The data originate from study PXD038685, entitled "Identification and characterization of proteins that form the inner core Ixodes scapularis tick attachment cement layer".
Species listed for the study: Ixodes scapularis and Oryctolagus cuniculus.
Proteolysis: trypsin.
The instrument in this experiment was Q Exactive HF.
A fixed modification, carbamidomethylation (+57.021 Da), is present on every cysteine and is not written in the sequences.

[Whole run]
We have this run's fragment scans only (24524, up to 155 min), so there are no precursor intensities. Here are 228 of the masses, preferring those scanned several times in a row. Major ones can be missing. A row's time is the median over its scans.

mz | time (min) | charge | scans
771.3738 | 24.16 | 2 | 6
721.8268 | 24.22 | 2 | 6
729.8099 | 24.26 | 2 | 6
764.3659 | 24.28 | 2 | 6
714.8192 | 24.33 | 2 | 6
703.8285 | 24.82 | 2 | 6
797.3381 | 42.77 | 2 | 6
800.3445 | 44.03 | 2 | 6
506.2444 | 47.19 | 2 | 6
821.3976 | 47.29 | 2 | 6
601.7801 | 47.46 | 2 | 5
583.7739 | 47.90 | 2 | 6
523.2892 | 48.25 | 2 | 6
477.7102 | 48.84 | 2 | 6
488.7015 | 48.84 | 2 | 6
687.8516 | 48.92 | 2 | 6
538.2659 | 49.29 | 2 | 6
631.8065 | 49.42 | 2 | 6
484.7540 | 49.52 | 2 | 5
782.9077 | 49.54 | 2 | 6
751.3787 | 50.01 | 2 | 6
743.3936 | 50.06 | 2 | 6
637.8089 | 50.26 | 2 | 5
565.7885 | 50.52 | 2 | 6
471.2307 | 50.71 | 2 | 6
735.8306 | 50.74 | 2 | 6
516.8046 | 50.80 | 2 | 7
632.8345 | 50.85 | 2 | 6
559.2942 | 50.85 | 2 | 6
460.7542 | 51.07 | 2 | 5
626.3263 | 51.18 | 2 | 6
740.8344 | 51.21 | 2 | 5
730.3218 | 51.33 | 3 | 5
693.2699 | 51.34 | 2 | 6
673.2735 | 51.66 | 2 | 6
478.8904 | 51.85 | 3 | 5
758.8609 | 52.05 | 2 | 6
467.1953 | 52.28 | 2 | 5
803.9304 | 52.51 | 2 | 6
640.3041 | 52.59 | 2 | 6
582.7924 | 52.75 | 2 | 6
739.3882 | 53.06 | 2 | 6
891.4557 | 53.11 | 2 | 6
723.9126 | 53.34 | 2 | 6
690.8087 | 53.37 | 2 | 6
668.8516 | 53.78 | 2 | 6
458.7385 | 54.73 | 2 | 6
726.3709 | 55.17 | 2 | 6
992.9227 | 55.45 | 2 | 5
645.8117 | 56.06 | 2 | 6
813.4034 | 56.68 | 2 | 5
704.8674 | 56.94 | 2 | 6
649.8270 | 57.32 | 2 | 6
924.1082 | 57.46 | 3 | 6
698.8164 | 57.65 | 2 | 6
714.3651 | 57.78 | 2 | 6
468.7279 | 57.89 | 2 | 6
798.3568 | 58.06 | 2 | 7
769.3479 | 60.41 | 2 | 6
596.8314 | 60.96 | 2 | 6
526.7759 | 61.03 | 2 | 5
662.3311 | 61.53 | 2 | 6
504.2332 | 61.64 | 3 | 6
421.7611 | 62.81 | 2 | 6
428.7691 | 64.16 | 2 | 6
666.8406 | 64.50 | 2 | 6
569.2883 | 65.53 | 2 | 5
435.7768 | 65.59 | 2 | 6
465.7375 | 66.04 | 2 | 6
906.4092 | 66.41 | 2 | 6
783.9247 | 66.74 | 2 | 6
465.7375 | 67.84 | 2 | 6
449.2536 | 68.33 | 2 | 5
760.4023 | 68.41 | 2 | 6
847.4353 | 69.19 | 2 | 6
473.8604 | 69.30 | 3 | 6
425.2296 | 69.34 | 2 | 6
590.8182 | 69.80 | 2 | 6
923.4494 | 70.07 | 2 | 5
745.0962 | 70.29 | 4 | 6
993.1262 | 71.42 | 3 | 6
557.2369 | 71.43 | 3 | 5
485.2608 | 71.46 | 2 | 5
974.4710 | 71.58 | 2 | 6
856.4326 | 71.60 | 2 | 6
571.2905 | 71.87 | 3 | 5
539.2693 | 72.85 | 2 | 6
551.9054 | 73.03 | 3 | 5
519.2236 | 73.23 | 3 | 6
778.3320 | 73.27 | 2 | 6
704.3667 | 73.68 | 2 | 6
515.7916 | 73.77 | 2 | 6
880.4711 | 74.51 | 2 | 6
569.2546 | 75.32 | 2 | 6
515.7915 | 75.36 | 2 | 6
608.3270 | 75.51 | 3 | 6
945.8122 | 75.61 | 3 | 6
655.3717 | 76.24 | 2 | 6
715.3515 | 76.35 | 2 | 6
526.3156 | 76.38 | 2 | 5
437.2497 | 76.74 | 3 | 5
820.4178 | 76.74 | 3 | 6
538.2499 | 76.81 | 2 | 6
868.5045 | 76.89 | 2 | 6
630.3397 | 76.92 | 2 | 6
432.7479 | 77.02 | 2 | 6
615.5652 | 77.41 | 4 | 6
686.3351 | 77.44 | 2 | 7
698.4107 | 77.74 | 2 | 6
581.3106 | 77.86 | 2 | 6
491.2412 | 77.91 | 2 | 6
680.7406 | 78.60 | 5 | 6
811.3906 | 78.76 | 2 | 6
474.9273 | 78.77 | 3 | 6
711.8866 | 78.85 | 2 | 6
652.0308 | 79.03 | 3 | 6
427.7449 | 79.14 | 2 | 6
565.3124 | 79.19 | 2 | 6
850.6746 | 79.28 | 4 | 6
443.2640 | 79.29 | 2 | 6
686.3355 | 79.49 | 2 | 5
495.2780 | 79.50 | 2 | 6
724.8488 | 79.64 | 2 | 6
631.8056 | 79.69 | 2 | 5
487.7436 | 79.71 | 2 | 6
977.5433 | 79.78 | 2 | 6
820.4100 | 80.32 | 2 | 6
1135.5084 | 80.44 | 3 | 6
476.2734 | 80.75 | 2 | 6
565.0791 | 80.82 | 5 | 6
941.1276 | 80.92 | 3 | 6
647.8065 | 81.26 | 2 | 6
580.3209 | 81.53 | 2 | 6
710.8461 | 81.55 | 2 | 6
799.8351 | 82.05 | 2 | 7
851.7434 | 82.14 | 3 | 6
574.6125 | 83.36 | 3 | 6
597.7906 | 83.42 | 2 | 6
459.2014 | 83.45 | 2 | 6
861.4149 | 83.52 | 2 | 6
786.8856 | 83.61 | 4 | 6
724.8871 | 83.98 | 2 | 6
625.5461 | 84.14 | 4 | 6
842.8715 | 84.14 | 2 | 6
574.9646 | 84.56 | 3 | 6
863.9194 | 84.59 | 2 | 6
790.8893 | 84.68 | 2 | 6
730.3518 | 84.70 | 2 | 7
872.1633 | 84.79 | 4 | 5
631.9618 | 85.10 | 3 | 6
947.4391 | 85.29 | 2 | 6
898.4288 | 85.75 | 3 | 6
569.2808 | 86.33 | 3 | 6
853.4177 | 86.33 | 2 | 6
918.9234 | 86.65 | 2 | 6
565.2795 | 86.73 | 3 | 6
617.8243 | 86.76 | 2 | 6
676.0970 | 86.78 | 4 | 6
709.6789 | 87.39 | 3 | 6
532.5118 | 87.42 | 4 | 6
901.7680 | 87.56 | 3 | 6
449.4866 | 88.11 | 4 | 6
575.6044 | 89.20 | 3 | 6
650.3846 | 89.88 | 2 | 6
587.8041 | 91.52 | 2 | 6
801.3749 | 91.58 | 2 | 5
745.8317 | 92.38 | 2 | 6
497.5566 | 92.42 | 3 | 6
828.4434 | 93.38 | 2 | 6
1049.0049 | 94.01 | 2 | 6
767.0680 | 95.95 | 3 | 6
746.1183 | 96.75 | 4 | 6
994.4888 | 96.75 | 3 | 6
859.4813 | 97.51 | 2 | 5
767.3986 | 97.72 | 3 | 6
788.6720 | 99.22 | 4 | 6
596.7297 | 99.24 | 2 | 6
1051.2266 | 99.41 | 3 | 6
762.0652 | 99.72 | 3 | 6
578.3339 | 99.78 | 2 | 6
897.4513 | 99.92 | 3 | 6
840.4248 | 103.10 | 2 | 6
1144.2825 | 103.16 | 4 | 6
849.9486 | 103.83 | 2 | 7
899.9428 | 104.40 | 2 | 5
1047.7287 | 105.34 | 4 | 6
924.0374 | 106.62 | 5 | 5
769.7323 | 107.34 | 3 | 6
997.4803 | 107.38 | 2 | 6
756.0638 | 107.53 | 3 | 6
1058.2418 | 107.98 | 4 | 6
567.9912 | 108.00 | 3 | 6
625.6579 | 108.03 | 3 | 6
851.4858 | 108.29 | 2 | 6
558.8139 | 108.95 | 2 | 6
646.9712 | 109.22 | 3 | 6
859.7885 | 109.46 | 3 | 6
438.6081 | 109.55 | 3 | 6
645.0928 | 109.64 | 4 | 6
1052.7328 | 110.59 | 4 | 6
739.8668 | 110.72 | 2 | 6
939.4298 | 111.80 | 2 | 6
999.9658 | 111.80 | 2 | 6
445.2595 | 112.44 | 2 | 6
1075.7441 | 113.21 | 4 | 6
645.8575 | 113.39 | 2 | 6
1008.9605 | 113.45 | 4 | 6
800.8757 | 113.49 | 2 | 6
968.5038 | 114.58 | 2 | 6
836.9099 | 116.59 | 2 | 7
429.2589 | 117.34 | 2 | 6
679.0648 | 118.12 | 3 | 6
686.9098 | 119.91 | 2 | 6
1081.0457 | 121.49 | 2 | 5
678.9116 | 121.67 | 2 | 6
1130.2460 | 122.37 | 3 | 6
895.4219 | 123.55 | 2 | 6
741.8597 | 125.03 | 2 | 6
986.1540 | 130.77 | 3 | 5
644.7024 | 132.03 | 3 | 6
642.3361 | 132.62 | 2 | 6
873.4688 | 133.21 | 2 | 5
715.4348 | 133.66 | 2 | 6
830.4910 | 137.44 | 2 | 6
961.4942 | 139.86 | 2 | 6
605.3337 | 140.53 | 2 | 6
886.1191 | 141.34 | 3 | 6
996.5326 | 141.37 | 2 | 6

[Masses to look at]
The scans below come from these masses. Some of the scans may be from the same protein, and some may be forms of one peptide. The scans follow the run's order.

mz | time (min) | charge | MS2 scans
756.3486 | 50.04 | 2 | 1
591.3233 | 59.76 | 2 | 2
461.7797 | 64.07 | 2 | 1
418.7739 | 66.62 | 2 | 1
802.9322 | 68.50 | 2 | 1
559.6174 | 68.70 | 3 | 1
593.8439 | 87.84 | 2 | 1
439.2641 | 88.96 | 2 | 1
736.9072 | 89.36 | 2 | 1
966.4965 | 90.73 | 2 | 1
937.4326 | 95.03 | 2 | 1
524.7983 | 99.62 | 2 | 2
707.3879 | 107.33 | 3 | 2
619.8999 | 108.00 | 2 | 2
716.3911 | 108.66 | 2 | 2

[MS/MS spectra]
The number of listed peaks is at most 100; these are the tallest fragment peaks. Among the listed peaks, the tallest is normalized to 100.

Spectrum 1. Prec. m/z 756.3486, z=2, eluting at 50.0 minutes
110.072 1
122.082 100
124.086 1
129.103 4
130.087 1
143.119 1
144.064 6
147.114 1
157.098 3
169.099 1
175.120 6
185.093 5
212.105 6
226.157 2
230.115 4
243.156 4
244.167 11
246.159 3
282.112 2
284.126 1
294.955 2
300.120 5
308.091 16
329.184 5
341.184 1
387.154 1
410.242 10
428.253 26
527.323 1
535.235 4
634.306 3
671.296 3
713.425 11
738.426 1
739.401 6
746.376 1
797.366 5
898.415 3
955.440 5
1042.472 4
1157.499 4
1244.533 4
Possible peptides:
1. VAPSDSGTYVCEAR (99%)
Protein: Putative basement membrane-specific heparan sulfate proteoglycan core protein-like isoform x6 (A0A4D5S4Z5)
Annotation: 175.120 y1; 955.440 y8; 797.366 y6; 1042.472 y9; 1244.533 y11; 1157.499 y10; 535.235 y4; 671.296 y12 2+; 246.159 y2; 898.415 y7; 634.306 y5; 143.119 a2

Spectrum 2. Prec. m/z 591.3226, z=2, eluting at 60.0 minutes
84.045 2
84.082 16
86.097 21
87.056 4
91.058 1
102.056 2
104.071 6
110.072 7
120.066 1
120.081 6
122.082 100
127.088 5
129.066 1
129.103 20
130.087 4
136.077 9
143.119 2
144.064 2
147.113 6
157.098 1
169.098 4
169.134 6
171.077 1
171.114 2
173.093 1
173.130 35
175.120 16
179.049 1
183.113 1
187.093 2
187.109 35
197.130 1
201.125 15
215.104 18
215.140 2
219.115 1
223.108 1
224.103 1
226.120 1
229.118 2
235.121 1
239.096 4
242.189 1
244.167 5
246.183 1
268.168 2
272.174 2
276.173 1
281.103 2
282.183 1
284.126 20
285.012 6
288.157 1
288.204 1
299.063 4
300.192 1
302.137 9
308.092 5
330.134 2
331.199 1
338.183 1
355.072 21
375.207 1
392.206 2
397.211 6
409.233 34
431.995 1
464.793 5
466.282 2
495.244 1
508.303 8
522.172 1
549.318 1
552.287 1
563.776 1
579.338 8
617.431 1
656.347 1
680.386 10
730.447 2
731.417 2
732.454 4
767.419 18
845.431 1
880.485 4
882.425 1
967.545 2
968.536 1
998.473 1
Possible peptides:
1. DVSLSTAVPHR (99%)
Protein: Putative basement membrane-specific heparan sulfate proteoglycan core protein-like isoform x6 (A0A4D5S4Z5)
Annotation: 187.109 a2; 409.233 y3; 86.097 imm. L/I; 284.126 b3-H2O; 767.419 y7; 215.104 b2; 175.120 y1; 680.386 y6; 302.137 b3; 579.338 y5; 508.303 y4; 110.072 imm. H; 397.211 b4-H2O; 967.545 y9; 392.206 y3-NH3; 268.168 internal AVP; 375.207 y7-H2O 2+; 288.157 internal SLS; 282.183 internal VSL-H2O; 300.192 internal VSL

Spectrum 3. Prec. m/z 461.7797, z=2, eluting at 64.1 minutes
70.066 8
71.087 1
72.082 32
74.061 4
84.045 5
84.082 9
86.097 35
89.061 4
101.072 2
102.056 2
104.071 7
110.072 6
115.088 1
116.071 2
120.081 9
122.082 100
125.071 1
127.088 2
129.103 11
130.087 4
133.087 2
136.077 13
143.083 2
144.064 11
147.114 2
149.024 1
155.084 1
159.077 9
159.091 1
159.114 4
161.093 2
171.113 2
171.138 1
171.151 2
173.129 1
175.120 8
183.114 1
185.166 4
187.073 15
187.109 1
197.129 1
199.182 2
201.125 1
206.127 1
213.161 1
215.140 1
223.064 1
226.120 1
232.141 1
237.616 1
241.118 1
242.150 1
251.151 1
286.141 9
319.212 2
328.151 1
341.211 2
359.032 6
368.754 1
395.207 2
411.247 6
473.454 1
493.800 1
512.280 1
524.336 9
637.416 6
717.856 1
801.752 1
Possible peptides:
1. DAVILHVR (95%)
Protein: Putative basement membrane-specific heparan sulfate proteoglycan core protein-like isoform x6 (A0A4D5S4Z5)
Annotation: 86.097 imm. L/I; 72.082 imm. V; 187.073 b2; 159.077 a2; 524.336 y4; 286.141 b3; 175.120 y1; 110.072 imm. H; 637.416 y5; 411.247 y3; 319.212 y5 2+

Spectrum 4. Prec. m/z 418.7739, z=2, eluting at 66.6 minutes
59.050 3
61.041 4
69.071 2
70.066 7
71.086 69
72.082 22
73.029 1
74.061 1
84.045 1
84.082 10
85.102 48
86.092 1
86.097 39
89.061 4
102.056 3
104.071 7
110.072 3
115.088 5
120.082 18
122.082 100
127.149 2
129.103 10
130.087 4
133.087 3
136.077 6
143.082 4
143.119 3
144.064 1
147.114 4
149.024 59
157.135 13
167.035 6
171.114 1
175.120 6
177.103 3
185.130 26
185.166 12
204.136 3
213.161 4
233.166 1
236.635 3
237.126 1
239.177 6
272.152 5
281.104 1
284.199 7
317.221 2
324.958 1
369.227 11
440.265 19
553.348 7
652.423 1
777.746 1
Possible peptides:
1. LAVIAPPR (99%)
Protein: Putative basement membrane-specific heparan sulfate proteoglycan core protein-like isoform x6 (A0A4D5S4Z5)
Annotation: 86.097 imm. L/I; 185.130 b2; 72.082 imm. V; 440.265 y4; 157.135 a2; 369.227 y3; 553.348 y5; 70.066 imm. P; 284.199 b3; 175.120 y1; 652.423 y6

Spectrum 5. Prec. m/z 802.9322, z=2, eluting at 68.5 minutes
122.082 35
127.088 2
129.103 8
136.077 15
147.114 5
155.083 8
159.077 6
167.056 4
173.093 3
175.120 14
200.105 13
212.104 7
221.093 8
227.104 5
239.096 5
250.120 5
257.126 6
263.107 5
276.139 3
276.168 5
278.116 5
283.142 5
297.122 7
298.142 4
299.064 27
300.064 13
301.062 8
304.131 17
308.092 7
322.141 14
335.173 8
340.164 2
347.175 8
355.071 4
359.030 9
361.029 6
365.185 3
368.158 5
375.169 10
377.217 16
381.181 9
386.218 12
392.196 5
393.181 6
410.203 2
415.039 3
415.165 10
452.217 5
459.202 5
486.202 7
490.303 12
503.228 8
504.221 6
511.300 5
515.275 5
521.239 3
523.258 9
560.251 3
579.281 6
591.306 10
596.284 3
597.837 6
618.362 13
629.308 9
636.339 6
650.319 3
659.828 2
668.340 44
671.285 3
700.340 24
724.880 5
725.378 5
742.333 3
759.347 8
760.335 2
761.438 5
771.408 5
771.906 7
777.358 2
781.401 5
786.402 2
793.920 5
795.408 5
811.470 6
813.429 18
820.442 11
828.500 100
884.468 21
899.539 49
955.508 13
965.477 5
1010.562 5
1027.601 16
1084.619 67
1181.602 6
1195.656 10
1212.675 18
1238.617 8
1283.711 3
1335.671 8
Possible peptides:
1. YGTAQGQAPLQLTTR (99%)
Protein: Putative basement membrane-specific heparan sulfate proteoglycan core protein-like isoform x6 (A0A4D5S4Z5)
Annotation: 828.500 y7; 1084.619 y10; 899.539 y8; 1212.675 y11; 304.131 b3-H2O; 377.217 y3; 1027.601 y9; 136.077 imm. Y; 175.120 y1; 322.141 b3; 618.362 y5; 200.105 internal AQ; 490.303 y4; 375.169 b4-H2O; 1195.656 y11-NH3; 503.228 b5-H2O; 155.083 internal TA-H2O; 221.093 b2; 759.347 b8-H2O; 811.470 y7-NH3; 159.077 internal GT; 597.837 y11-H2O 2+; 257.126 internal AQG; 393.181 b4; 1010.562 y9-NH3; 276.168 y2; 793.920 parent-H2O 2+; 560.251 b6-H2O; 365.185 a4; 1283.711 y12; 173.093 internal TA; 521.239 b5; 760.335 b8-NH3; 777.358 b8

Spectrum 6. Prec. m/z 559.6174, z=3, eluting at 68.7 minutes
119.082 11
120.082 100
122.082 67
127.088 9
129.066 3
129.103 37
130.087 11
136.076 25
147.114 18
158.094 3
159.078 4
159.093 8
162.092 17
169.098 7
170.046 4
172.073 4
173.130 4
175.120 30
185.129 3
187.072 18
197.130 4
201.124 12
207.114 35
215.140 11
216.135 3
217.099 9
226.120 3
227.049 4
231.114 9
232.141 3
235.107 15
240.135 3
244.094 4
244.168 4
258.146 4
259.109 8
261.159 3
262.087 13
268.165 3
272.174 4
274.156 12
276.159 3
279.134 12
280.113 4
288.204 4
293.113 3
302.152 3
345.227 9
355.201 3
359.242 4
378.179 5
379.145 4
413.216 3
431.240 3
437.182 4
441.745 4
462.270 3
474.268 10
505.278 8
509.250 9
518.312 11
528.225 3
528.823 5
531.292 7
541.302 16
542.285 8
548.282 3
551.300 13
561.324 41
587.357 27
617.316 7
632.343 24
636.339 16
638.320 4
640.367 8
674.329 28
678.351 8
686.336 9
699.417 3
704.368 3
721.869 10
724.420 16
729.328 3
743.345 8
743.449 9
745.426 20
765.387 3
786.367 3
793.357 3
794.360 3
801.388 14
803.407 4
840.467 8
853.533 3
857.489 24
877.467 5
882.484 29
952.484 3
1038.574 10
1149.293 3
Possible peptides:
1. FSSSTEGVHLTNLER (99%)
Protein: Putative basement membrane-specific heparan sulfate proteoglycan core protein-like isoform x6 (A0A4D5S4Z5)
Annotation: 120.082 imm. F; 207.114 a2; 175.120 y1; 882.484 y7; 632.343 y5; 745.426 y6; 235.107 b2; 721.869 y13 2+; 1038.574 y9; 217.099 b2-H2O; 743.345 b14-NH3 2+; 678.351 y12 2+; 531.292 y4; 441.745 y7 2+; 765.387 y14 2+; 158.094 y1-NH3

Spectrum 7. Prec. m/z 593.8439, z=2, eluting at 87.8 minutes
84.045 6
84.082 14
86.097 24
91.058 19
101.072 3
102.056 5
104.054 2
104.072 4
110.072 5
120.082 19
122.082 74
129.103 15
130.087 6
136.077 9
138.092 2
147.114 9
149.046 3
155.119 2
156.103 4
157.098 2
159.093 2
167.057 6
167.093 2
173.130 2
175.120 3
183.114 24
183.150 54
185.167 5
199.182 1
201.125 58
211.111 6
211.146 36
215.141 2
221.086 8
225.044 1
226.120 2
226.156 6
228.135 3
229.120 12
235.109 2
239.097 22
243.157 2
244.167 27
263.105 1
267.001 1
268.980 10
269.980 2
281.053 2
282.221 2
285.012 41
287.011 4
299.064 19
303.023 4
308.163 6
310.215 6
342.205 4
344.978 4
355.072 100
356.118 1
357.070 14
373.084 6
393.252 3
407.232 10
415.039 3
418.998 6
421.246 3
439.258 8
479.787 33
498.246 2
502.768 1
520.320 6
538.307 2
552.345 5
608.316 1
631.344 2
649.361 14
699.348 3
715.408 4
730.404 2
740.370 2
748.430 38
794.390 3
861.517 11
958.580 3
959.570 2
Possible peptides:
1. EVPLVEIYPK (99%)
Protein: Putative basement membrane-specific heparan sulfate proteoglycan core protein-like isoform x6 (A0A4D5S4Z5)
Annotation: 201.125 a2; 748.430 y6; 479.787 y8 2+; 244.167 y2; 86.097 imm. L/I; 129.103 y1-H2O; 84.082 imm. K-NH3; 649.361 y5; 229.120 b2; 861.517 y7; 407.232 y3; 147.114 y1; 136.077 imm. Y; 439.258 b4; 211.111 b2-H2O; 226.156 y2-H2O; 310.215 internal VPL; 130.087 y1-NH3; 520.320 y4; 308.163 b3-H2O; 84.045 imm. E-H2O; 552.345 internal PLVEI; 102.056 a1; 342.205 internal LVE; 715.408 internal PLVEIY; 421.246 b4-H2O; 631.344 y5-H2O

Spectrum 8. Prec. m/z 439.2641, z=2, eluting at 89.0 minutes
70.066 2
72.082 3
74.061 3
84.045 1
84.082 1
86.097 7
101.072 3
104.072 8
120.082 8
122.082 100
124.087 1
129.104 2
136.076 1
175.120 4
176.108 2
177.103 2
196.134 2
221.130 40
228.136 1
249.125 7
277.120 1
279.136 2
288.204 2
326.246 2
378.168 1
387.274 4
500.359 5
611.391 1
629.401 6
Possible peptides:
1. TFEIVLR (99%)
Protein: Putative basement membrane-specific heparan sulfate proteoglycan core protein-like isoform x6 (A0A4D5S4Z5)
Annotation: 221.130 a2; 120.082 imm. F; 249.125 b2; 86.097 imm. L/I; 629.401 y5; 500.359 y4; 387.274 y3; 175.120 y1; 74.061 a1; 72.082 imm. V; 326.246 internal IVL; 288.204 y2; 84.045 imm. E-H2O; 378.168 b3; 611.391 y5-H2O; 277.120 internal FE

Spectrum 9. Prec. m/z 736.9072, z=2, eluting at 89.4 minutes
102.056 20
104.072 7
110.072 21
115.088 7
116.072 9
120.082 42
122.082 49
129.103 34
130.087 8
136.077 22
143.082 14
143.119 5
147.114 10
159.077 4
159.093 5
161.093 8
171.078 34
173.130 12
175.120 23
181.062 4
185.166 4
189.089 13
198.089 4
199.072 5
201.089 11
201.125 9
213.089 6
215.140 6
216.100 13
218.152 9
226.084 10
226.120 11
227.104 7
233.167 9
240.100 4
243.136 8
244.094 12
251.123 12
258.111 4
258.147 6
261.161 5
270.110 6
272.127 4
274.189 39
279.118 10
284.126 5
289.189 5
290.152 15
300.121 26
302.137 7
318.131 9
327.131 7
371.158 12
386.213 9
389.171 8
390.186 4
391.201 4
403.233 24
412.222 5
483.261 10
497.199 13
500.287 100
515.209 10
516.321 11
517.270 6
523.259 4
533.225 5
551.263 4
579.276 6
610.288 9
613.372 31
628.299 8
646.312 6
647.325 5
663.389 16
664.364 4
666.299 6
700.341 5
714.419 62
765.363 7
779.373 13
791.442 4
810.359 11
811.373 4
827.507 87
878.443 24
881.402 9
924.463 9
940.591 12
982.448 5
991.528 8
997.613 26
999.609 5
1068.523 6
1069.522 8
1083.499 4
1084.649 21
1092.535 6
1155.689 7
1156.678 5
Possible peptides:
1. STEASGILTIPEVR (99%)
Protein: Putative basement membrane-specific heparan sulfate proteoglycan core protein-like isoform x6 (A0A4D5S4Z5)
Annotation: 500.287 y4; 827.507 y7; 714.419 y6; 274.189 y2; 171.078 b2-H2O; 613.372 y5; 300.121 b3-H2O; 997.613 y9; 403.233 y3; 175.120 y1; 1084.649 y10; 102.056 imm. E; 216.100 internal ASG; 189.089 b2; 371.158 b4-H2O; 940.591 y8; 201.089 internal EA; 515.209 b6-H2O; 483.261 y4-NH3; 318.131 b3; 161.093 a2; 628.299 b7-H2O; 389.171 b4; 1155.689 y11; 302.137 internal TEA; 227.104 internal PE; 215.140 internal LT; 258.147 internal SGI; 646.312 b7; 533.225 b6; 284.126 internal TEA-H2O; 198.089 internal ASG-H2O; 159.077 internal AS

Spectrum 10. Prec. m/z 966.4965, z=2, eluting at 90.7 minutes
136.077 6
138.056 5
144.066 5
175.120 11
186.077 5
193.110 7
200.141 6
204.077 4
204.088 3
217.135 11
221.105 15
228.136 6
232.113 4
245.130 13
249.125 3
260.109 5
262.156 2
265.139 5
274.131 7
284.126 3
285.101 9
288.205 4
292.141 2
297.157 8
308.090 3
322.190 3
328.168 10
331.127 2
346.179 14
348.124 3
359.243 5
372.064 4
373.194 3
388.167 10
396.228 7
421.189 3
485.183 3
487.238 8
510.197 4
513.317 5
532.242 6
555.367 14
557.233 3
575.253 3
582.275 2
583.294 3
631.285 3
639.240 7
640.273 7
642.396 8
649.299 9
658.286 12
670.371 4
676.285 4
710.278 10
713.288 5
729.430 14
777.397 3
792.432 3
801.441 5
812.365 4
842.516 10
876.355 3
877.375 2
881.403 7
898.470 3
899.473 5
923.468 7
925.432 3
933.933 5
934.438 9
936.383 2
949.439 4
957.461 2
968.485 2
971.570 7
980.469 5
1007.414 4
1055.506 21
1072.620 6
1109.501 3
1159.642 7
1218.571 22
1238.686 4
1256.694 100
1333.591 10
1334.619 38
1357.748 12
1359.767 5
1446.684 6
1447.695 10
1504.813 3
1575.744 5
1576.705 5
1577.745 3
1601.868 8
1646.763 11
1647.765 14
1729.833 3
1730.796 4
Possible peptides:
1. ADGSPFTPSTELSSPGILR (99%)
Protein: Putative basement membrane-specific heparan sulfate proteoglycan core protein-like isoform x6 (A0A4D5S4Z5)
Annotation: 1256.694 y12; 555.367 y5; 729.430 y7; 346.179 internal PFT; 1357.748 y13; 658.286 b7-H2O; 175.120 y1; 328.168 internal PFT-H2O; 842.516 y8; 642.396 y6; 1601.868 y15; 1159.642 y11; 971.570 y9; 1072.620 y10; 801.441 y15 2+; 288.205 y2; 1238.686 y12-H2O; 670.371 y13-H2O 2+; 792.432 y15-H2O 2+; 557.233 b6-H2O; 1504.813 y14; 575.253 b6; 331.127 b4
Another precursor seems to contribute: HM[Oxidation]AELDYPCYFEIAR, 2+, precursor 965.93. Ions: 359.243 y3; 485.183 b4; 1055.506 y8; 1218.571 y9; 1333.591 y10; 1446.684 y11; 1646.763 y13

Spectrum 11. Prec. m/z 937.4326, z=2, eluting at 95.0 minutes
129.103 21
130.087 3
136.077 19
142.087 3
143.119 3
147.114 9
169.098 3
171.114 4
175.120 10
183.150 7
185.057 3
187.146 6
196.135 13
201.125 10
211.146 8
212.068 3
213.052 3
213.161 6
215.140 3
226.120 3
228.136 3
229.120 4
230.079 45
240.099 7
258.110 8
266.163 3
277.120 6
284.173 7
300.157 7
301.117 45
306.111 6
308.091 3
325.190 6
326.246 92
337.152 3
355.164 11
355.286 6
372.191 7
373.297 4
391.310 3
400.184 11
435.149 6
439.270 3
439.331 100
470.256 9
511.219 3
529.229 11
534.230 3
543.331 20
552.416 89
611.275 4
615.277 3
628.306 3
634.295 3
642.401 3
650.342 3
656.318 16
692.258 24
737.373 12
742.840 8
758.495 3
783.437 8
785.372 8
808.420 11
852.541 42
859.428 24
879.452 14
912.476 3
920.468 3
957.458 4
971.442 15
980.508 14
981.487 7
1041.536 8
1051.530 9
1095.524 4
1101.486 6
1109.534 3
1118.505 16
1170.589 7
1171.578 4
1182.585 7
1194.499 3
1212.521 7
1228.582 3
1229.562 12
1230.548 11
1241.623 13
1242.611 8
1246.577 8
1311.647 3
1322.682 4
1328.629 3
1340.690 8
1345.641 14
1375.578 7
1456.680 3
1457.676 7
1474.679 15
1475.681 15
Possible peptides:
1. DNAVEVQFWEGEWHK (99%)
Protein: Putative basement membrane-specific heparan sulfate proteoglycan core protein-like isoform x6 (A0A4D5S4Z5)
Annotation: 230.079 b2; 301.117 b3; 129.103 y1-H2O; 656.318 y5; 1118.505 y8; 971.442 y7; 1475.681 y11 isotope; 1474.679 y11; 1345.641 y10; 1229.562 y9-NH3; 400.184 b4; 529.229 b5; 470.256 y3; 147.114 y1; 1246.577 y9; 785.372 y6; 300.157 internal AVE; 284.173 y2; 1457.676 y11-NH3; 372.191 a4; 1101.486 y8-NH3; 611.275 b6-NH3; 1328.629 y10-NH3; 615.277 y9-NH3 2+; 628.306 b6; 511.219 b5-H2O; 266.163 y2-H2O; 213.052 b2-NH3; 212.068 b2-H2O; 1456.680 y11-H2O; 130.087 y1-NH3

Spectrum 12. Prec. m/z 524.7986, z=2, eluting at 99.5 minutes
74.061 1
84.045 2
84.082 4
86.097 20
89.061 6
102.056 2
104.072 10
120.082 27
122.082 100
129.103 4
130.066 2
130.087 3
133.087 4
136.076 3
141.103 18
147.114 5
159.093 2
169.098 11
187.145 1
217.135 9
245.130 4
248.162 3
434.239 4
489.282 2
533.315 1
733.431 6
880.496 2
Possible peptides:
1. APFSLVWTK (99%)
Protein: Putative basement membrane-specific heparan sulfate proteoglycan core protein-like isoform x6 (A0A4D5S4Z5)
Annotation: 120.082 imm. F; 86.097 imm. L/I; 141.103 a2; 169.098 b2; 217.135 internal PF-CO; 733.431 y6; 147.114 y1; 129.103 y1-H2O; 84.082 imm. K-NH3; 434.239 y3; 245.130 internal PF; 130.087 y1-NH3; 248.162 y2; 489.282 y8 2+; 880.496 y7; 159.093 imm. W; 74.061 imm. T; 533.315 y4

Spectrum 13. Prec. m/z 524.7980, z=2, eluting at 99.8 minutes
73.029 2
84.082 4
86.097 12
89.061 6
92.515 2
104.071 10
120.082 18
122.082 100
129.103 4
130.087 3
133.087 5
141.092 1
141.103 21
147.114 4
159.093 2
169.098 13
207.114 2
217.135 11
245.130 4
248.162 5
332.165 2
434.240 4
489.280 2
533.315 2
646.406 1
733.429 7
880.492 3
Same precursor as scan 12 and at about the same time. Shared peaks include scan 12's b2, y1, y2, y3, y4, y6, y7 and y8 2+.
Possible peptides:
1. APFSLVWTK (99%)
Protein: Putative basement membrane-specific heparan sulfate proteoglycan core protein-like isoform x6 (A0A4D5S4Z5)
Annotation: 141.103 a2; 120.082 imm. F; 169.098 b2; 86.097 imm. L/I; 733.429 y6; 248.162 y2; 147.114 y1; 129.103 y1-H2O; 434.240 y3; 84.082 imm. K-NH3; 130.087 y1-NH3; 880.492 y7; 533.315 y4; 159.093 imm. W; 332.165 internal PFS; 489.280 y8 2+

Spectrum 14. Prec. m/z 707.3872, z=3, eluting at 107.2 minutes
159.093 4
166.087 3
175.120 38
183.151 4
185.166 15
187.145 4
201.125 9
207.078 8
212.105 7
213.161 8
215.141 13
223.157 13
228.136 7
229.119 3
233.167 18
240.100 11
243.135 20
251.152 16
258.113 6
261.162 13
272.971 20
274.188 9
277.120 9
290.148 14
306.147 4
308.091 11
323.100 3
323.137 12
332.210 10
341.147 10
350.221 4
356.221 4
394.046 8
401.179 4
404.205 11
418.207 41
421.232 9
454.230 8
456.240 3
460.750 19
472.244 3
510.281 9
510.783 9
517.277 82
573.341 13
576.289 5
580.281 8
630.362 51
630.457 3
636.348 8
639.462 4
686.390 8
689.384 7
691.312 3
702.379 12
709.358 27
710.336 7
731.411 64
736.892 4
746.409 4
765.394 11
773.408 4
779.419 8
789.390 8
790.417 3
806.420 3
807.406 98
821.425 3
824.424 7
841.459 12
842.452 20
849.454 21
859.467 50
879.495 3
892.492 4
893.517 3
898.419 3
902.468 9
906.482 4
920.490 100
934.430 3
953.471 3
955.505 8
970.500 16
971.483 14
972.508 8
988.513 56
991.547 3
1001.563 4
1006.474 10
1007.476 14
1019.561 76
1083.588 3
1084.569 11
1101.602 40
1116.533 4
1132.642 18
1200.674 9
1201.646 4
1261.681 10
Possible peptides:
1. HIVQDDVLVIEQTIVQDR (99%)
Protein: Putative basement membrane-specific heparan sulfate proteoglycan core protein-like isoform x6 (A0A4D5S4Z5)
Annotation: 920.490 b8; 807.406 b7; 517.277 y4; 1019.561 b9; 731.411 y6; 988.513 y8; 630.362 y5; 859.467 y7; 418.207 y3; 1101.602 y9; 175.120 y1; 243.135 internal IE; 460.750 b8 2+; 1132.642 b10; 970.500 y8-H2O; 251.152 b2; 185.166 internal IV-CO; 290.148 y2; 971.483 y8-NH3; 223.157 a2; 215.141 internal TI; 841.459 y7-H2O; 240.100 internal EQ-H2O; 1084.569 y9-NH3; 404.205 b7 2+; 332.210 b3-H2O; 1261.681 b11; 510.783 b9 2+ isotope; 1200.674 y10; 421.232 y7-H2O 2+; 510.281 b9 2+; 213.161 internal IV; 789.390 b7-H2O; 228.136 internal VQ; 258.113 internal EQ; 401.179 y3-NH3; 350.221 b3; 892.492 a8; 187.145 internal TI-CO; 736.892 b13-H2O 2+; 472.244 internal IEQT; 1083.588 y9-H2O; 691.312 b6-NH3

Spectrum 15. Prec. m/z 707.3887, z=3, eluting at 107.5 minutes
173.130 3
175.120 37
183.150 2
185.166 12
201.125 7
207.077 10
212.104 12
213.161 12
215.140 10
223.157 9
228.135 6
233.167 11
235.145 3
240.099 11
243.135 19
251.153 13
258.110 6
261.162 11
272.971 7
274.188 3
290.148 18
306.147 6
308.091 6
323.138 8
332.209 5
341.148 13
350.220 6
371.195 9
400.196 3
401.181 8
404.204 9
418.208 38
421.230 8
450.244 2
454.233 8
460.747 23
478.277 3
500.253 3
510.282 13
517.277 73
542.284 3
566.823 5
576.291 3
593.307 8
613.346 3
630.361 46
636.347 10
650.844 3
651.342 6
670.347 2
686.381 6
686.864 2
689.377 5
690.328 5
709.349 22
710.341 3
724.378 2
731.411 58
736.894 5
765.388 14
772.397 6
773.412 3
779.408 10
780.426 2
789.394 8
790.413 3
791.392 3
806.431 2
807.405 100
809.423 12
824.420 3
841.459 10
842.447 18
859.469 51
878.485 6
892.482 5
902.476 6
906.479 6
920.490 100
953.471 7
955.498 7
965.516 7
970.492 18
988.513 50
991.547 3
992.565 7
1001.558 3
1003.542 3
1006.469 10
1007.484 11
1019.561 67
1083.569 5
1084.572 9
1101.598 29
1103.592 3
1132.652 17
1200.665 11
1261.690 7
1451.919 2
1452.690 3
Same precursor as scan 14 and at about the same time. Shared peaks include that scan's y3, y4, y5, y6, y7, y8, y9 and y10.
Possible peptides:
1. HIVQDDVLVIEQTIVQDR (99%)
Protein: Putative basement membrane-specific heparan sulfate proteoglycan core protein-like isoform x6 (A0A4D5S4Z5)
Annotation: 920.490 b8; 807.405 b7; 517.277 y4; 1019.561 b9; 731.411 y6; 859.469 y7; 988.513 y8; 630.361 y5; 418.208 y3; 175.120 y1; 1101.598 y9; 460.747 b8 2+; 243.135 internal IE; 842.447 y7-NH3; 290.148 y2; 970.492 y8-H2O; 1132.652 b10; 510.282 b9 2+; 251.153 b2; 213.161 internal IV; 185.166 internal IV-CO; 1200.665 y10; 240.099 internal EQ-H2O; 779.408 a7; 215.140 internal TI; 841.459 y7-H2O; 404.204 b7 2+; 223.157 a2; 371.195 internal IEQ; 1084.572 y9-NH3; 421.230 y7-H2O 2+; 401.181 y3-NH3; 789.394 b7-H2O; 593.307 b5; 1261.690 b11; 258.110 internal EQ; 350.220 b3; 228.135 internal VQ; 902.476 b8-H2O; 690.328 b6-H2O; 736.894 b13-H2O 2+; 566.823 b10 2+; 332.209 b3-H2O; 1001.558 b9-H2O; 500.253 y4-NH3; 400.196 y3-H2O; 478.277 b4; 686.864 b12-NH3 2+

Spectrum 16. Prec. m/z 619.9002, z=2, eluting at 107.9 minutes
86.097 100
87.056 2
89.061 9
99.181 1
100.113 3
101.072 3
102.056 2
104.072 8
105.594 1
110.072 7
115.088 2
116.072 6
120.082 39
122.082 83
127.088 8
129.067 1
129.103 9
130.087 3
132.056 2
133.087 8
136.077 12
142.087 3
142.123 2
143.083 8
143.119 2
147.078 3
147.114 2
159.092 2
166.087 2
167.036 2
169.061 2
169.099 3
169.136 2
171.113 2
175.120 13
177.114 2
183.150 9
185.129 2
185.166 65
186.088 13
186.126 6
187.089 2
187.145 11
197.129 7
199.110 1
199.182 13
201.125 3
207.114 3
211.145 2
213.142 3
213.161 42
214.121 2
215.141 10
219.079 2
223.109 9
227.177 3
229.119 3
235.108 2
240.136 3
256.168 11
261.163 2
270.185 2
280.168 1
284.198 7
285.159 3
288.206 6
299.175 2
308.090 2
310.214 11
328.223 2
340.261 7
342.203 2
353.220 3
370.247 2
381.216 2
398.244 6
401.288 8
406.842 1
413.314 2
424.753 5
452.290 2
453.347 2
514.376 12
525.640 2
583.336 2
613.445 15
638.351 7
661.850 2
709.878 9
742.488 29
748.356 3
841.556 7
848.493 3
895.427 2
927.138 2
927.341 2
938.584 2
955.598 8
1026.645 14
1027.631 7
Possible peptides:
1. VLANVEVLLIR (99%)
Protein: Putative basement membrane-specific heparan sulfate proteoglycan core protein-like isoform x6 (A0A4D5S4Z5)
Annotation: 86.097 imm. L/I; 185.166 a2; 213.161 b2; 742.488 y6; 613.445 y5; 1026.645 y9; 175.120 y1; 186.088 internal AN; 199.182 internal LL-CO; 514.376 y4; 401.288 y3; 955.598 y8; 841.556 y7; 340.261 internal LLI; 284.198 b3; 288.206 y2; 398.244 b4; 186.126 internal NV-CO; 227.177 internal LL; 201.125 internal VE-CO; 285.159 internal ANV; 229.119 internal VE; 185.129 internal LA; 370.247 a4; 299.175 internal LAN; 102.056 imm. E; 381.216 b4-NH3; 938.584 y8-NH3; 214.121 internal NV; 342.203 internal EVL; 87.056 imm. N

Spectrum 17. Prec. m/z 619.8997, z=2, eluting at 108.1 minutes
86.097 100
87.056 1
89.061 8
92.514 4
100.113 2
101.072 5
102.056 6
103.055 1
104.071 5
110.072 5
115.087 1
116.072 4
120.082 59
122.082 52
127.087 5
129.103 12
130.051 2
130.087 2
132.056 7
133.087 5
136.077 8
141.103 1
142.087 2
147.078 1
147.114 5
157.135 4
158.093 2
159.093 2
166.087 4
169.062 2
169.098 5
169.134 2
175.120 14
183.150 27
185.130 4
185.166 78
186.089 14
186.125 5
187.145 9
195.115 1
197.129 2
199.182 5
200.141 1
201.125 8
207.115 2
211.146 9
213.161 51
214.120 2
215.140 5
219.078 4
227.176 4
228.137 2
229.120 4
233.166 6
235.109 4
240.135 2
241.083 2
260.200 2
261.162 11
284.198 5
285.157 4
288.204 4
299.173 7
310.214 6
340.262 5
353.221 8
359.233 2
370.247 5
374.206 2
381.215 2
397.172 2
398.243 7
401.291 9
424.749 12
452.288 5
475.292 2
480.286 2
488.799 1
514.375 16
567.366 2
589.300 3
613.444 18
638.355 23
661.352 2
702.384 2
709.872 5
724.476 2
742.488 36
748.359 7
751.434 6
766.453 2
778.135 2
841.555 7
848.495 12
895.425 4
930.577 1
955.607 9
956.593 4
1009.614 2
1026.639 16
The same precursor as scan 16 and at about the same time. Recurring here: that scan's y2, y3, y4, y5, y6, y7, y8 and y9.
Possible peptides:
1. VLANVEVLLIR (99%)
Protein: Putative basement membrane-specific heparan sulfate proteoglycan core protein-like isoform x6 (A0A4D5S4Z5)
Annotation: 86.097 imm. L/I; 185.166 a2; 213.161 b2; 742.488 y6; 613.444 y5; 1026.639 y9; 514.375 y4; 186.089 internal AN; 175.120 y1; 401.291 y3; 955.607 y8; 201.125 internal VE-CO; 841.555 y7; 299.173 internal LAN; 398.243 b4; 102.056 imm. E; 284.198 b3; 199.182 internal LL-CO; 186.125 internal NV-CO; 340.262 internal LLI; 370.247 a4; 288.204 y2; 285.157 internal ANV; 227.176 internal LL; 185.130 internal LA; 229.120 internal VE; 157.135 internal LA-CO; 214.120 internal NV; 1009.614 y9-NH3; 158.093 y1-NH3; 381.215 b4-NH3; 724.476 y6-H2O; 480.286 b5-NH3; 87.056 imm. N
Another precursor seems to contribute: KM[Oxidation]TLEEFLPIYSQIK, 3+, precursor 619.34. Ions: 147.114 y1; 260.200 y2; 475.292 y4; 638.355 y5; 748.359 b6; 848.495 y7; 895.425 b7

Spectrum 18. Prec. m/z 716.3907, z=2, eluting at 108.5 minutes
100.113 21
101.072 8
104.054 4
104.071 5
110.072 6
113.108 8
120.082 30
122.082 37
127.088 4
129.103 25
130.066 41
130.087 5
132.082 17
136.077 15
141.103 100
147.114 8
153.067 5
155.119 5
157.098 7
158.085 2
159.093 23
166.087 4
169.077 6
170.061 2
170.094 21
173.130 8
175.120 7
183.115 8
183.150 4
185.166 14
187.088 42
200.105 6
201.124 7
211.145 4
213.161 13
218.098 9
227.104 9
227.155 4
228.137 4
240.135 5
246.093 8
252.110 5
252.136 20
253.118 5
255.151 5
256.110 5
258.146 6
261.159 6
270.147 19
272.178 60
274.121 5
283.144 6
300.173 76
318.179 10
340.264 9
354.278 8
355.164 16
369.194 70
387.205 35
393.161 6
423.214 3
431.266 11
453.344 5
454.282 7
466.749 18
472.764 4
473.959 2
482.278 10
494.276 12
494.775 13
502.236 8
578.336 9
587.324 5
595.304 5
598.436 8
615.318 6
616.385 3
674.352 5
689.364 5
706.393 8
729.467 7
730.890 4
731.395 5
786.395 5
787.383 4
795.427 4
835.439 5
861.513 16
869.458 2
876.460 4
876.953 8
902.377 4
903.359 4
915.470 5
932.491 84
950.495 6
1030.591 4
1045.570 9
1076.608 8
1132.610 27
Possible peptides:
1. LWSLPEQFLGNK (99%)
Protein: Putative basement membrane-specific heparan sulfate proteoglycan core protein-like isoform x6 (A0A4D5S4Z5)
Annotation: 932.491 y8; 300.173 b2; 369.194 b3-H2O; 272.178 a2; 387.205 b3; 120.082 imm. F; 1132.610 y10; 129.103 y1-H2O; 159.093 imm. W; 466.749 y8 2+; 355.164 internal PEQ; 431.266 y4; 318.179 y3; 482.278 b4-H2O; 578.336 y5; 1045.570 y9; 502.236 internal PEQF; 147.114 y1; 706.393 y6; 101.072 imm. Q; 615.318 internal PEQFL; 261.159 y2; 915.470 y8-NH3; 130.087 y1-NH3; 835.439 y7; 689.364 y6-NH3

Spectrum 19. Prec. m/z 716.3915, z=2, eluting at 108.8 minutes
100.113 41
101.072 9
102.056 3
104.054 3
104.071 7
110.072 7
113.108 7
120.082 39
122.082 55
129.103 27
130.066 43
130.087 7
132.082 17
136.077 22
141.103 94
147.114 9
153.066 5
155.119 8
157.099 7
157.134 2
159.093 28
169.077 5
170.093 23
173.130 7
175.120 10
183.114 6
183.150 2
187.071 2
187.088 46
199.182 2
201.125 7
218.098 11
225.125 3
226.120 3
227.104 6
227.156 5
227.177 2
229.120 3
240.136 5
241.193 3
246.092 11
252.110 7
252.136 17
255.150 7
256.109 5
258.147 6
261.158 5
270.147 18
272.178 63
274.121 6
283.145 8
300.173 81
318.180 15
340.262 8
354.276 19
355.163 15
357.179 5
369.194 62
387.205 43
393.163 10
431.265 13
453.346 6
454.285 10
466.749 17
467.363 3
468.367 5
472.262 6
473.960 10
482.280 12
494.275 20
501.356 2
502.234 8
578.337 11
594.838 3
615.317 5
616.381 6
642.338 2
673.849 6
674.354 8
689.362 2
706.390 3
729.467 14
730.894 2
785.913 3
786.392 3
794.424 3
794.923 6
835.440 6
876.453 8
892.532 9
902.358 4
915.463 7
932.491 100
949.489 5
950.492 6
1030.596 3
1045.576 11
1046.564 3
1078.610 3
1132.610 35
The same precursor as scan 18 and at about the same time. Shared peaks include scan 18's y4, y5, y6, y7, y8, y8 2+, y9 and y10.
Possible peptides:
1. LWSLPEQFLGNK (99%)
Protein: Putative basement membrane-specific heparan sulfate proteoglycan core protein-like isoform x6 (A0A4D5S4Z5)
Annotation: 932.491 y8; 300.173 b2; 272.178 a2; 369.194 b3-H2O; 387.205 b3; 120.082 imm. F; 1132.610 y10; 159.093 imm. W; 129.103 y1-H2O; 466.749 y8 2+; 355.163 internal PEQ; 318.180 y3; 431.265 y4; 482.280 b4-H2O; 1045.576 y9; 578.337 y5; 147.114 y1; 101.072 imm. Q; 502.234 internal PEQF; 130.087 y1-NH3; 915.463 y8-NH3; 173.130 internal SL-CO; 201.125 internal SL; 183.114 internal SL-H2O; 274.121 internal WS; 227.104 internal PE; 835.440 y7; 256.109 internal WS-H2O; 261.158 y2; 615.317 internal PEQFL; 706.390 y6; 102.056 imm. E; 689.362 y6-NH3

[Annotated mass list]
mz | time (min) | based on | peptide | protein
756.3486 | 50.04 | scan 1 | VAPSDSGTYVCEAR | Putative basement membrane-specific heparan sulfate proteoglycan core protein-like isoform x6 (A0A4D5S4Z5)
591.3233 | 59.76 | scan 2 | DVSLSTAVPHR | Putative basement membrane-specific heparan sulfate proteoglycan core protein-like isoform x6 (A0A4D5S4Z5)
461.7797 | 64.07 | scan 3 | DAVILHVR | Putative basement membrane-specific heparan sulfate proteoglycan core protein-like isoform x6 (A0A4D5S4Z5)
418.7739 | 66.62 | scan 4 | LAVIAPPR | Putative basement membrane-specific heparan sulfate proteoglycan core protein-like isoform x6 (A0A4D5S4Z5)
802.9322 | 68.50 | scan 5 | YGTAQGQAPLQLTTR | Putative basement membrane-specific heparan sulfate proteoglycan core protein-like isoform x6 (A0A4D5S4Z5)
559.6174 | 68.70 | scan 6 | FSSSTEGVHLTNLER | Putative basement membrane-specific heparan sulfate proteoglycan core protein-like isoform x6 (A0A4D5S4Z5)
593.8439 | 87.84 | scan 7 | EVPLVEIYPK | Putative basement membrane-specific heparan sulfate proteoglycan core protein-like isoform x6 (A0A4D5S4Z5)
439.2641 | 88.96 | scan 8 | TFEIVLR | Putative basement membrane-specific heparan sulfate proteoglycan core protein-like isoform x6 (A0A4D5S4Z5)
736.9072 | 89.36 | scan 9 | STEASGILTIPEVR | Putative basement membrane-specific heparan sulfate proteoglycan core protein-like isoform x6 (A0A4D5S4Z5)
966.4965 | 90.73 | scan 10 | ADGSPFTPSTELSSPGILR | Putative basement membrane-specific heparan sulfate proteoglycan core protein-like isoform x6 (A0A4D5S4Z5)
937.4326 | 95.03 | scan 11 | DNAVEVQFWEGEWHK | Putative basement membrane-specific heparan sulfate proteoglycan core protein-like isoform x6 (A0A4D5S4Z5)
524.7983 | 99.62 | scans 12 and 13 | APFSLVWTK | Putative basement membrane-specific heparan sulfate proteoglycan core protein-like isoform x6 (A0A4D5S4Z5)
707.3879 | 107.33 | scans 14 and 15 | HIVQDDVLVIEQTIVQDR | Putative basement membrane-specific heparan sulfate proteoglycan core protein-like isoform x6 (A0A4D5S4Z5)
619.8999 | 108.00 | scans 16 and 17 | VLANVEVLLIR | Putative basement membrane-specific heparan sulfate proteoglycan core protein-like isoform x6 (A0A4D5S4Z5)
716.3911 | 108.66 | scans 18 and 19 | LWSLPEQFLGNK | Putative basement membrane-specific heparan sulfate proteoglycan core protein-like isoform x6 (A0A4D5S4Z5)

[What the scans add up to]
- Scans 1, 2, 3, 4, 5, 6, 7, 8, 9, 10, 11, 12, 13, 14, 15, 16, 17, 18 and 19: 15 peptides of Putative basement membrane-specific heparan sulfate proteoglycan core protein-like isoform x6 (A0A4D5S4Z5). These scans cover residues 415-429, 752-766, 1142-1153, 1205-1211, 1234-1244, 1258-1268, 1460-1468, 1477-1490, 1702-1716, 1764-1781, 1807-1816, 1847-1865, 1962-1975, 2080-2087 and 2251-2258 of its 2344 residues.